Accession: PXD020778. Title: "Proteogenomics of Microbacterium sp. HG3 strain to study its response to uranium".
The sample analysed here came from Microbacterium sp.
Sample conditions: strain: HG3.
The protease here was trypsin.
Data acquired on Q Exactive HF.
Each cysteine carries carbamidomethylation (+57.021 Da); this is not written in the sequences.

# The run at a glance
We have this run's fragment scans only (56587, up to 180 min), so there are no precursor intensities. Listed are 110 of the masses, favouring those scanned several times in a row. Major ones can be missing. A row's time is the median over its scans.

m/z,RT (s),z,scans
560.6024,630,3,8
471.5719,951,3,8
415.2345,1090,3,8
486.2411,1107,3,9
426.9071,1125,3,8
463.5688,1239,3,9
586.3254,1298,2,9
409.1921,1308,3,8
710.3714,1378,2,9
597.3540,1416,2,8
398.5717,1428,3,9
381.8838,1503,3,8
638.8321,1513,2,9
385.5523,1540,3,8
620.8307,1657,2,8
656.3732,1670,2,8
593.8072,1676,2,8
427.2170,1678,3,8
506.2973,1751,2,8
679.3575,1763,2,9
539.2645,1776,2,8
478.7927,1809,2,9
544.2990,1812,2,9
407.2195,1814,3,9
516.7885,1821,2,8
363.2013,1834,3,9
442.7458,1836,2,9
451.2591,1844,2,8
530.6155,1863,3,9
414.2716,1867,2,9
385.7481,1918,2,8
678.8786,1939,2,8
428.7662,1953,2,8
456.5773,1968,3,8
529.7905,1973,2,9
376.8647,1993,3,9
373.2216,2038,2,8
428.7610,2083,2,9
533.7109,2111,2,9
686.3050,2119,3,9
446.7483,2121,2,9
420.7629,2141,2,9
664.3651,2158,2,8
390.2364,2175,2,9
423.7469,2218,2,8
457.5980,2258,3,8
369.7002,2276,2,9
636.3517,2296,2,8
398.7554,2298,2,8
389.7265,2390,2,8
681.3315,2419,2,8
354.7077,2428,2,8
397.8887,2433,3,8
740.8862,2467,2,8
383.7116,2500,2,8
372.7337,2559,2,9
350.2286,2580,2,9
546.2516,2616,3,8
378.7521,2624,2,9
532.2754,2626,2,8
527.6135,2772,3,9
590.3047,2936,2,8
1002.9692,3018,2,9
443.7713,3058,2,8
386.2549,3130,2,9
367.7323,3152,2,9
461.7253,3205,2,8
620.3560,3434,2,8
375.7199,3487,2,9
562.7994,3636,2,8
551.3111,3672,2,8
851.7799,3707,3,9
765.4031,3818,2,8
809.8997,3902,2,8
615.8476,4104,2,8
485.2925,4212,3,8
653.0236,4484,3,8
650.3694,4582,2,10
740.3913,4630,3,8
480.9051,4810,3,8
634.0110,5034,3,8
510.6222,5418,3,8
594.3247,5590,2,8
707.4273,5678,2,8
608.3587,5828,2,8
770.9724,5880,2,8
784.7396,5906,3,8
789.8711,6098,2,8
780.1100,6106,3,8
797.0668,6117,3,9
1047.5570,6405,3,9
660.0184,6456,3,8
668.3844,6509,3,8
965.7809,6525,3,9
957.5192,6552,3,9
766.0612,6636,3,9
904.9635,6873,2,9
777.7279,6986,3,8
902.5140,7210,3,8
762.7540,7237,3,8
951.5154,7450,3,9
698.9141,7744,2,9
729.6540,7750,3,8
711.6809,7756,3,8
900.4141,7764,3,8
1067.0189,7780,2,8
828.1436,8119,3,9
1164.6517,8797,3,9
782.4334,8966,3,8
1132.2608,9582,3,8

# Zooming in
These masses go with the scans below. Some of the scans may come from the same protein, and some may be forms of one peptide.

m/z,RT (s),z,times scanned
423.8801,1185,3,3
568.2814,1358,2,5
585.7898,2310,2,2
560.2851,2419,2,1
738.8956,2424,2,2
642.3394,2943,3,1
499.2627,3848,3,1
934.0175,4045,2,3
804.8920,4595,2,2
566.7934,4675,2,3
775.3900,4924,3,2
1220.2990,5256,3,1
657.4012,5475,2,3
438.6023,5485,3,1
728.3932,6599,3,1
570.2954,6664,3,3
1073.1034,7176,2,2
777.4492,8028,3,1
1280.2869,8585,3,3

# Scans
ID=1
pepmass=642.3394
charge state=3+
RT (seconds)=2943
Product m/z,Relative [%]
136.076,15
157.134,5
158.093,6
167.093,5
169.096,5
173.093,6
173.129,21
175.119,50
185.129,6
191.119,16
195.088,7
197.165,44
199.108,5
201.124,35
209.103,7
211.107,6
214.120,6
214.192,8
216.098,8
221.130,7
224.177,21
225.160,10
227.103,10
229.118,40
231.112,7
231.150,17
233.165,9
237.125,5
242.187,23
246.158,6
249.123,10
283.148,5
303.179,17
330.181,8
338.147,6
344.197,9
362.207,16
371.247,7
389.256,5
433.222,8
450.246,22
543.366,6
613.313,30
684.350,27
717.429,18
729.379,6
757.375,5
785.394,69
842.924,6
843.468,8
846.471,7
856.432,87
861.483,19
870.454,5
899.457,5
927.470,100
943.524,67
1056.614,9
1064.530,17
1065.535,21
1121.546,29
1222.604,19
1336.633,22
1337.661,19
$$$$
Fragment matches: 175.119 y1 | 246.158 y2 | 303.179 y3 | 450.246 y4 | 613.313 y5 | 684.350 y6 | 785.394 y7 | 856.432 y8 | 927.470 y9 | 1064.530 y10 | 1121.546 y11 | 1222.604 y12 | 1336.633 y13 | 242.187 b2 | 389.256 b3 | 861.483 b8 | 158.093 y1-NH3 | 433.222 y4-NH3 | 224.177 b2-H2O | 225.160 b2-NH3 | 371.247 b3-H2O | 843.468 b8-H2O | 729.379 b14-H2O²⁺ | 214.192 a2 | 167.093 internal GH-CO | 173.093 internal AT | 173.129 internal TV-CO | 195.088 internal GH | 201.124 internal TV | 209.103 internal HA | 214.120 internal VN | 216.098 internal NT | 221.130 internal FT-CO | 231.112 internal FT-H2O | 249.123 internal FT | 344.197 internal LFT-H2O | 362.207 internal LFT | 136.076 imm(Y) | 1065.535 y10 13C
Rank 1: KLFTVNTGHAATAYFGAR
Certainty: 99%
Other candidates: -
Probably co-isolated: EVLPESSGVIVR (2+), giving 229.118 b2 | 543.366 y5 | 717.429 y7 | 846.471 y8 | 943.524 y9

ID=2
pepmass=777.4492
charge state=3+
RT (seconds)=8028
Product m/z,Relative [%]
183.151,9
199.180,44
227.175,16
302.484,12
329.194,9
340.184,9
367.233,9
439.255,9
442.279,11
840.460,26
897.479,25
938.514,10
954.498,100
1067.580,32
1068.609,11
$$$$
Fragment matches: 329.194 y3 | 442.279 y4 | 840.460 y8 | 897.479 y9 | 954.498 y10 | 1067.580 y11 | 227.175 b2 | 367.233 b4-H2O | 199.180 a2 | 340.184 internal PIE | 439.255 internal LLDP
Rank 1: LISALLDPIEVVIGGPATELGPR
Certainty: 90%
Other candidates: -

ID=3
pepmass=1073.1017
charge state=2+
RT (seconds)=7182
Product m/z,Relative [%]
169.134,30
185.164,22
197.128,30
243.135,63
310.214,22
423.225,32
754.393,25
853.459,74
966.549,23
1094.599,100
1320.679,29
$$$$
Fragment matches: 754.393 b7 | 853.459 b8 | 966.549 b9 | 1094.599 b10 | 1320.679 b12 | 243.135 y2-H2O | 169.134 internal PV-CO | 197.128 internal PV | 310.214 internal PVL | 423.225 internal PEPV
Rank 1: VHAEFGLVLQPEPVLVGVEL
Certainty: 90%
Other candidates: -

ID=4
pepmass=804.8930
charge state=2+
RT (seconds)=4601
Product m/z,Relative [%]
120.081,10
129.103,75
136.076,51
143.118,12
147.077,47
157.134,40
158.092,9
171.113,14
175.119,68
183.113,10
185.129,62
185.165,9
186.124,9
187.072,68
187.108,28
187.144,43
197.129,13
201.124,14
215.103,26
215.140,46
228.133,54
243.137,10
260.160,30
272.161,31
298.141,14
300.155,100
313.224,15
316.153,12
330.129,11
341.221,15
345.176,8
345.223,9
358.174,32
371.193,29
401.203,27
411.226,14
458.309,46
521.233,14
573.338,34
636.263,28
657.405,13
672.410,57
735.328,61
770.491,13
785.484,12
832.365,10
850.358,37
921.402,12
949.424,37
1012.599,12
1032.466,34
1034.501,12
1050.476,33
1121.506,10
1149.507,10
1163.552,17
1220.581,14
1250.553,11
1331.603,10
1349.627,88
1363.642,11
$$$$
Fragment matches: 147.077 y2 | 260.160 y3 | 358.174 b4 | 521.233 b5 | 636.263 b6 | 735.328 b7 | 850.358 b8 | 949.424 b9 | 1050.476 b10 | 1163.552 b11 | 1220.581 b12 | 1349.627 b13 | 371.193 y4-H2O | 1032.466 b10-H2O | 1331.603 b13-H2O | 272.161 internal TLG | 298.141 internal DVT-H2O | 300.155 internal LGE | 316.153 internal DVT | 330.129 internal DVD | 401.203 internal TLGE | 136.076 imm(Y)
Rank 1: GGKDYDVDVTLGELAG
Certainty: 99%
Other candidates: -

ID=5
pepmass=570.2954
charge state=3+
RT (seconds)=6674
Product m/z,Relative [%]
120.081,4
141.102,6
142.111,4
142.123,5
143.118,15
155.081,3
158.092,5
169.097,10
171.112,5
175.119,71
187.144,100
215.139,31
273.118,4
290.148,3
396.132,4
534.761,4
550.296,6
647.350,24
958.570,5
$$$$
Fragment matches: none made
Rank 1: no confident match

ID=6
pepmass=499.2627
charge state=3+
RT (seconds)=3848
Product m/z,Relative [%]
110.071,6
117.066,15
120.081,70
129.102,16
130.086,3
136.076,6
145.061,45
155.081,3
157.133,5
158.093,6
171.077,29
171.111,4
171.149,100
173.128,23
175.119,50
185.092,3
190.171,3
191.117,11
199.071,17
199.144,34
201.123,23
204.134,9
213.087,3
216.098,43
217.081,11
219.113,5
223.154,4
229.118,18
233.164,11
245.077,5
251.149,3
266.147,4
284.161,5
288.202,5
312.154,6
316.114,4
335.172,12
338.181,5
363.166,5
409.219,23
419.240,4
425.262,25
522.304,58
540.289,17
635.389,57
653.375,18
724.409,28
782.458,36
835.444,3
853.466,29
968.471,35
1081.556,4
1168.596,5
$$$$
Fragment matches: 175.119 y1 | 288.202 y2 | 425.262 y3 | 540.289 y4 | 653.375 y5 | 724.409 y6 | 968.471 y8 | 1081.556 y9 | 1168.596 y10 | 199.144 b2 | 158.093 y1-NH3 | 835.444 y7-H2O | 171.149 a2 | 316.114 internal DEA | 110.071 imm(H)
Rank 1: VVESLDEALDHIR
Certainty: 99%
Other candidates: -

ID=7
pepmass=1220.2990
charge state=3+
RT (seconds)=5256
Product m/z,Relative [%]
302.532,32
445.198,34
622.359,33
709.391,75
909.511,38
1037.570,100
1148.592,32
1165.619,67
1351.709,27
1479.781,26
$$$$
Fragment matches: 622.359 y6 | 709.391 y7 | 909.511 y9 | 1037.570 y11 | 1165.619 y12 | 1351.709 y14 | 1148.592 y12-NH3 | 445.198 internal SDEI
Rank 1: VSDEIIADGVATHGLLGASVQDASSVQGATVSGAYIAK picked at isotope +1
Certainty: 60%
Other candidates: -

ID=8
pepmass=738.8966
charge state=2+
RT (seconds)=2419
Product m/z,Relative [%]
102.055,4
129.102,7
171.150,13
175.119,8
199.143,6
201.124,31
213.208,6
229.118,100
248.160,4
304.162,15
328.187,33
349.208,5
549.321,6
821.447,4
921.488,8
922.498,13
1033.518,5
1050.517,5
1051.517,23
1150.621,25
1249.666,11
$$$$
Fragment matches: 248.160 y2 | 349.208 y3 | 549.321 y5 | 921.488 y9 | 1050.517 y10 | 229.118 b2 | 328.187 b3 | 129.102 y1-H2O | 201.124 a2 | 171.150 internal VV-CO | 199.143 internal VV | 102.055 imm(E)
Rank 1: VEVVETDGVTVTTK
Certainty: 95%
Other candidates: -

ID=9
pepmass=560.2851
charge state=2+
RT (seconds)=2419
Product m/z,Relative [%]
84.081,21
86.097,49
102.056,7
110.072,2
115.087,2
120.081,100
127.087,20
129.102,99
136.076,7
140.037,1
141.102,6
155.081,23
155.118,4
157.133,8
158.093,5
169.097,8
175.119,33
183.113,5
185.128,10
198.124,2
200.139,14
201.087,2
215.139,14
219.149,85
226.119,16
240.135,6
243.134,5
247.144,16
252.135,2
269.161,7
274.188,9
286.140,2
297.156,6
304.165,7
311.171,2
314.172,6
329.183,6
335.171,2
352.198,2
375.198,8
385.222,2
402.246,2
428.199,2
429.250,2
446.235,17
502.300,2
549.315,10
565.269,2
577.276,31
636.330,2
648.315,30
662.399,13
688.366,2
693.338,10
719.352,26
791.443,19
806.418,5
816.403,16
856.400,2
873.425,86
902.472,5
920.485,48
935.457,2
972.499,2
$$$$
Fragment matches: 175.119 y1 | 375.198 y3 | 446.235 y4 | 577.276 y5 | 648.315 y6 | 719.352 y7 | 873.425 y9 | 972.499 y10 | 247.144 b2 | 304.165 b3 | 816.403 b9 | 158.093 y1-NH3 | 856.400 y9-NH3 | 219.149 a2 | 127.087 internal GP-CO | 141.102 internal PA-CO | 155.081 internal GP | 169.097 internal PA | 201.087 internal AE | 226.119 internal GPA | 240.135 internal PAA | 297.156 internal GPAA | 102.056 imm(E) | 120.081 imm(F)
Rank 1: FVGPAAMAAER
Certainty: 99%
Other candidates: -

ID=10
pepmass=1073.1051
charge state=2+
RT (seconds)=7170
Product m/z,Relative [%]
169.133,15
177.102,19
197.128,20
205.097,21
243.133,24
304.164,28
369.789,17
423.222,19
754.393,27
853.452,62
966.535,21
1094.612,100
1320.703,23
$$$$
The same precursor as scan 3 and at about the same time. The peaks in common include that scan's b7, b8, b9, b10 and b12.
Fragment matches: 754.393 b7 | 853.452 b8 | 966.535 b9 | 1094.612 b10 | 1320.703 b12 | 243.133 y2-H2O | 169.133 internal PV-CO | 177.102 internal FG-CO | 197.128 internal PV | 205.097 internal FG
Rank 1: VHAEFGLVLQPEPVLVGVEL
Certainty: 90%
Other candidates: -

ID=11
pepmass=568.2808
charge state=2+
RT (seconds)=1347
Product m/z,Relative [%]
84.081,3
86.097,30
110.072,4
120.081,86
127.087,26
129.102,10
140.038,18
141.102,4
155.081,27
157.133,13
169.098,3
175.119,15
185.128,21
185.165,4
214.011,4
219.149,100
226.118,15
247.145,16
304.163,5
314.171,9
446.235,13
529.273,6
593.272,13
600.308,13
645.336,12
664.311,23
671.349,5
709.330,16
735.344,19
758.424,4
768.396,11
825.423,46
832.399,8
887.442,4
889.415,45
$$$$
Compared with scan 9, this peptide measures about 15.99 Da heavier. Shared peaks include that scan's b2, b3, y1 and y4. Moved by the same mass: scan 9's b9 to 832.399, y5 to 593.272, y6 to 664.311, y7 to 735.344, y9 to 889.415.
Fragment matches: 175.119 y1 | 446.235 y4 | 593.272 y5 | 664.311 y6 | 735.344 y7 | 889.415 y9 | 247.145 b2 | 304.163 b3 | 832.399 b9 | 529.273 y5-CH4SO | 600.308 y6-CH4SO | 671.349 y7-CH4SO | 768.396 y8-CH4SO | 825.423 y9-CH4SO | 219.149 a2 | 127.087 internal GP-CO | 141.102 internal PA-CO | 155.081 internal GP | 169.098 internal PA | 226.118 internal GPA | 120.081 imm(F)
Rank 1: FVGPAAM(ox)AAER
Certainty: 99%
Other candidates: -

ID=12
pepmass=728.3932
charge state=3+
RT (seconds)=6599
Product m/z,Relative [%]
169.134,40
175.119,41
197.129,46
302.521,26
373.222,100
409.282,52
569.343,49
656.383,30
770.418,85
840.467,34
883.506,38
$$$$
Fragment matches: 175.119 y1 | 373.222 y3 | 569.343 y5 | 770.418 y7 | 883.506 y8 | 197.129 b2 | 409.282 b4 | 840.467 b8 | 169.134 a2
Rank 1: PVIVATQMLESMINSPVPTR
Certainty: 90%
Other candidates: -

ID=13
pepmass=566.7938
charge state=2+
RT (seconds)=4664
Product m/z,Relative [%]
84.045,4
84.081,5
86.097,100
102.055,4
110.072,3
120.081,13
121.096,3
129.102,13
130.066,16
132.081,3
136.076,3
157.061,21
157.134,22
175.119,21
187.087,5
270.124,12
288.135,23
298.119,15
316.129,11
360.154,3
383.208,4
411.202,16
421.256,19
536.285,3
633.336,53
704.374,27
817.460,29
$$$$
Fragment matches: 175.119 y1 | 421.256 y3 | 536.285 y4 | 633.336 y5 | 704.374 y6 | 817.460 y7 | 316.129 b2 | 298.119 b2-H2O | 411.202 b3-H2O | 102.055 a1 | 288.135 a2 | 360.154 internal PDF | 84.045 imm(E-H2O) | 86.097 imm(L/I) | 120.081 imm(F)
Rank 1: EWLAPDFVR
Certainty: 99%
Other candidates: -

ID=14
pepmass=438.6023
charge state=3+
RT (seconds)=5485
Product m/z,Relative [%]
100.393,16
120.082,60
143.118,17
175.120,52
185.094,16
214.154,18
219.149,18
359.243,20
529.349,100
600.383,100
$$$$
Fragment matches: 175.120 y1 | 359.243 y3 | 529.349 y5 | 600.383 y6 | 219.149 a2 | 185.094 internal PS | 120.082 imm(F)
Rank 1: FVAPSIVAGLALR
Certainty: 90%
Other candidates: -

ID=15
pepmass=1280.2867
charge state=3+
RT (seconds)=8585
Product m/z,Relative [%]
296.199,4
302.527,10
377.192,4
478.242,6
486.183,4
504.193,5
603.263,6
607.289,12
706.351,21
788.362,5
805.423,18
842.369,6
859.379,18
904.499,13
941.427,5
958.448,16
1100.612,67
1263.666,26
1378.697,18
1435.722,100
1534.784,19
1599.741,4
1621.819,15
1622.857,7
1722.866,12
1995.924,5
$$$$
Fragment matches: 377.192 y3 | 478.242 y4 | 607.289 y5 | 706.351 y6 | 805.423 y7 | 904.499 y8 | 1100.612 y10 | 1263.666 y11 | 1378.697 y12 | 1435.722 y13 | 1534.784 y14 | 1621.819 y15 | 1722.866 y16 | 504.193 b5 | 603.263 b6 | 859.379 b9 | 958.448 b10 | 1599.741 b17 | 486.183 b5-H2O | 941.427 b10-NH3
Rank 1: AETSDVANAVLDGADAVMLSGETSVGDYPVVVVETMAR
Certainty: 90%
Other candidates: -

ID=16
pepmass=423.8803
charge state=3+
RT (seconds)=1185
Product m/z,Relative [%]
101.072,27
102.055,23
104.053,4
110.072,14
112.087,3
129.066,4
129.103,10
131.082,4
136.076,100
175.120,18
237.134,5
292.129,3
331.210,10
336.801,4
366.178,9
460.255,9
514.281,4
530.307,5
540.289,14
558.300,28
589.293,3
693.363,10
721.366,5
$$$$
Fragment matches: 175.120 y1 | 331.210 y3 | 460.255 y4 | 589.293 y5 | 237.134 b2 | 366.178 b3 | 102.055 imm(E) | 104.053 imm(M) | 110.072 imm(H) | 112.087 imm(R-NH3)
Rank 1: VHEIMAEEGVR
Certainty: 99%
Other candidates: -

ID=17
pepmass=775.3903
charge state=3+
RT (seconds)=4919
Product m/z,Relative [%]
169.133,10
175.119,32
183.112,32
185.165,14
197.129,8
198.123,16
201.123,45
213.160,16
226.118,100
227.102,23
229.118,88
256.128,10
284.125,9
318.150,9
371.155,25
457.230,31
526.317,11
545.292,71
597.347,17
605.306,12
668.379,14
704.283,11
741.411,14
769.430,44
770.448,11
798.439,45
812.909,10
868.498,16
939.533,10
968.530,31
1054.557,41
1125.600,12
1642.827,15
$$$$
Fragment matches: 175.119 y1 | 526.317 y4 | 597.347 y5 | 668.379 y6 | 769.430 y7 | 868.498 y8 | 939.533 y9 | 1054.557 y10 | 1125.600 y11 | 1642.827 y16 | 229.118 b2 | 457.230 b4 | 812.909 y16-H2O²⁺ | 201.123 a2 | 198.123 internal PQ-CO | 226.118 internal PQ | 256.128 internal PGT | 371.155 internal PGTD
Rank 1: IDLDPQPGTDFADAVTAAHTLR
Certainty: 99%
Other candidates: -

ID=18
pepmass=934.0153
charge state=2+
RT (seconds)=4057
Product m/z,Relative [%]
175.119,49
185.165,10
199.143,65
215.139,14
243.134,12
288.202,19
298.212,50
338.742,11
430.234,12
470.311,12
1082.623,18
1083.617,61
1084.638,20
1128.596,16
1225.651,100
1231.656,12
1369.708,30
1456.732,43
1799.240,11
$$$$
Fragment matches: 175.119 y1 | 288.202 y2 | 1128.596 y11 | 1225.651 y12 | 1369.708 y14 | 1456.732 y15 | 199.143 b2 | 298.212 b3
Rank 1: VVVISGSPPGIVGSTNDLR
Certainty: 45%
Other candidates: VVVISGSPPGIVGSTNDIR (45%)
These differ only by I and L, which have the same mass.

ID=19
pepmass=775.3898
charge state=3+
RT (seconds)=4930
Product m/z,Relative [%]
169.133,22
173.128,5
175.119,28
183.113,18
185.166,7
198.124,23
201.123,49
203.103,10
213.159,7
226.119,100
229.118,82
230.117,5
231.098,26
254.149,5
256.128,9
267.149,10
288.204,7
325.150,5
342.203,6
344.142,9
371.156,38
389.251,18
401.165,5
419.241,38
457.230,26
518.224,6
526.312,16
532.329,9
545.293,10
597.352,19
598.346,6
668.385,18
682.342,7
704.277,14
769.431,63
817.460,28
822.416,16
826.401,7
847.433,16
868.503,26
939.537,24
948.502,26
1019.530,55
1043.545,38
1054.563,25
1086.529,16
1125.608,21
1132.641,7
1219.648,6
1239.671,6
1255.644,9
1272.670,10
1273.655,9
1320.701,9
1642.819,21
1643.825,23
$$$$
Same precursor as scan 17 and at about the same time. The peaks in common include scan 17's y5, y6, y7, y8, y9, y10, y11 and y16.
Fragment matches: 175.119 y1 | 288.204 y2 | 389.251 y3 | 526.312 y4 | 597.352 y5 | 668.385 y6 | 769.431 y7 | 868.503 y8 | 939.537 y9 | 1054.563 y10 | 1125.608 y11 | 1272.670 y12 | 1642.819 y16 | 229.118 b2 | 342.203 b3 | 457.230 b4 | 682.342 b6 | 1255.644 y12-NH3 | 201.123 a2 | 198.124 internal PQ-CO | 226.119 internal PQ | 256.128 internal PGT | 371.156 internal PGTD | 518.224 internal PGTDF | 1643.825 y16 13C
Rank 1: IDLDPQPGTDFADAVTAAHTLR
Certainty: 99%
Other candidates: -
Probably co-isolated: ARDEGPVTPYPVPVPDFALER (3+), giving 826.401 b8 | 847.433 y7 | 1086.529 b10 | 1239.671 y11

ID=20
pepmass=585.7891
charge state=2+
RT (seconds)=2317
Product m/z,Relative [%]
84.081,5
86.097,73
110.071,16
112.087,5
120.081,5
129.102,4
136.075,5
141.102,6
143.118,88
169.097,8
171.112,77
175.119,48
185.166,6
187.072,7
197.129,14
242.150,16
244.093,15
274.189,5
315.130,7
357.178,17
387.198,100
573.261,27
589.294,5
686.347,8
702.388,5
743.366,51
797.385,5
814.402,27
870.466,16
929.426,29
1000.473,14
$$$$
Fragment matches: 175.119 y1 | 387.198 y3 | 573.261 y5 | 686.347 y6 | 743.366 y7 | 814.402 y8 | 929.426 y9 | 1000.473 y10 | 171.112 b2 | 242.150 b3 | 357.178 b4 | 797.385 y8-NH3 | 143.118 a2 | 187.072 internal AD | 244.093 internal DAG | 315.130 internal ADAG | 86.097 imm(L/I) | 112.087 imm(R-NH3)
Rank 1: GLADAGLADPDR
Certainty: 99%
Other candidates: -

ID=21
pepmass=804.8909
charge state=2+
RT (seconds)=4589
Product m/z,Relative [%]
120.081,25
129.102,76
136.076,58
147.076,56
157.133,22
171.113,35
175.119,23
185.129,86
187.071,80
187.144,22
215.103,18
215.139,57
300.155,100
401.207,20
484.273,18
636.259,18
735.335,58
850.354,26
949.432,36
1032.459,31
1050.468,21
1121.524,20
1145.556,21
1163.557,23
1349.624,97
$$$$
The same precursor as scan 4 and at about the same time. Shared peaks include that scan's b6, b7, b8, b9, b10, b11, b13 and y2.
Fragment matches: 147.076 y2 | 636.259 b6 | 735.335 b7 | 850.354 b8 | 949.432 b9 | 1050.468 b10 | 1163.557 b11 | 1349.624 b13 | 1032.459 b10-H2O | 1145.556 b11-H2O | 157.133 internal LA-CO | 171.113 internal LG | 185.129 internal LA | 187.071 internal GE | 187.144 internal TL-CO | 215.103 internal DV | 215.139 internal TL | 300.155 internal LGE | 136.076 imm(Y)
Rank 1: GGKDYDVDVTLGELAG
Certainty: 99%
Other candidates: -

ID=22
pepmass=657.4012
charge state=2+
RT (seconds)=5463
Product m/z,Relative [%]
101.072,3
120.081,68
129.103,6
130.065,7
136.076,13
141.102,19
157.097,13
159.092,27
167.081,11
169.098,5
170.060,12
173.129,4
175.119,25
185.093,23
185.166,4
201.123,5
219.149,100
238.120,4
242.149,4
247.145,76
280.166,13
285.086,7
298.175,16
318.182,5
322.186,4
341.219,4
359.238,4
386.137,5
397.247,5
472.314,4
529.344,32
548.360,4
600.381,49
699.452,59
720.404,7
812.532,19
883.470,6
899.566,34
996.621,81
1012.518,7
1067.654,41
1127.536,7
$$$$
Same neutral mass as scan 14, in a different charge state and at about the same time. Shared peaks include that scan's y1, y3, y5 and y6.
Fragment matches: 175.119 y1 | 359.238 y3 | 529.344 y5 | 600.381 y6 | 699.452 y7 | 812.532 y8 | 899.566 y9 | 996.621 y10 | 1067.654 y11 | 247.145 b2 | 318.182 b3 | 219.149 a2 | 141.102 internal AP-CO | 157.097 internal PS-CO | 167.081 internal PS-H2O | 169.098 internal AP | 173.129 internal SI-CO | 185.093 internal PS | 201.123 internal SI | 242.149 internal AGL | 280.166 internal PSI-H2O | 298.175 internal PSI | 341.219 internal IVAG | 397.247 internal PSIV | 120.081 imm(F)
Rank 1: FVAPSIVAGLALR
Certainty: 99%
Other candidates: -

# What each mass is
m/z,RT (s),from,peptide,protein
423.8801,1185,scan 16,VHEIMAEEGVR,pyk
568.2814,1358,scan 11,FVGPAAM(ox)AAER,Mannitol-1-phosphate 5-dehydrogenase (A0ACD4B902)
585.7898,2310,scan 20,GLADAGLADPDR,-
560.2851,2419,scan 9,FVGPAAMAAER,Mannitol-1-phosphate 5-dehydrogenase (A0ACD4B902)
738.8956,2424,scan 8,VEVVETDGVTVTTK,pyk
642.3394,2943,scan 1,KLFTVNTGHAATAYFGAR,Mannitol-1-phosphate 5-dehydrogenase (A0ACD4B902)
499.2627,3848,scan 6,VVESLDEALDHIR,-
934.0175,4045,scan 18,VVVISGSPPGIVGSTNDLR (I or L uncertain),pyk
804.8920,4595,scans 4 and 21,GGKDYDVDVTLGELAG,-
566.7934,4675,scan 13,EWLAPDFVR,Siderophore-interacting protein (A0AAJ6ARZ1)
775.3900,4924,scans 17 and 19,IDLDPQPGTDFADAVTAAHTLR,-
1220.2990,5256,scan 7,VSDEIIADGVATHGLLGASVQDASSVQGATVSGAYIAK picked at isotope +1 (uncertain),-
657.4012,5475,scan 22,FVAPSIVAGLALR,Mannitol-1-phosphate 5-dehydrogenase (A0ACD4B902)
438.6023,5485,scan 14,FVAPSIVAGLALR,Mannitol-1-phosphate 5-dehydrogenase (A0ACD4B902)
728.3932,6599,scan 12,PVIVATQMLESMINSPVPTR,pyk
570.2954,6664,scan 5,unknown,-
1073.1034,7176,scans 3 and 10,VHAEFGLVLQPEPVLVGVEL,-
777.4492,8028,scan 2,LISALLDPIEVVIGGPATELGPR,a variant or close relative of ROK family protein (A0AAJ6AP53)
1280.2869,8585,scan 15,AETSDVANAVLDGADAVMLSGETSVGDYPVVVVETMAR,pyk

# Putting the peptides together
- Scans 1, 9, 11, 14 and 22: 3 peptides of Mannitol-1-phosphate 5-dehydrogenase (NMQ05_06295, A0ACD4B902, Microbacterium maritypicum). These scans cover residues 96-108, 209-226 and 304-314 of its 385 residues.
- Scans 8, 12, 15, 16 and 18: 5 peptides of Pyruvate kinase (pyk, A0AAD4A091, Microbacterium maritypicum). These scans cover residues 130-143, 201-211, 270-327 and 445-463 of its 482 residues.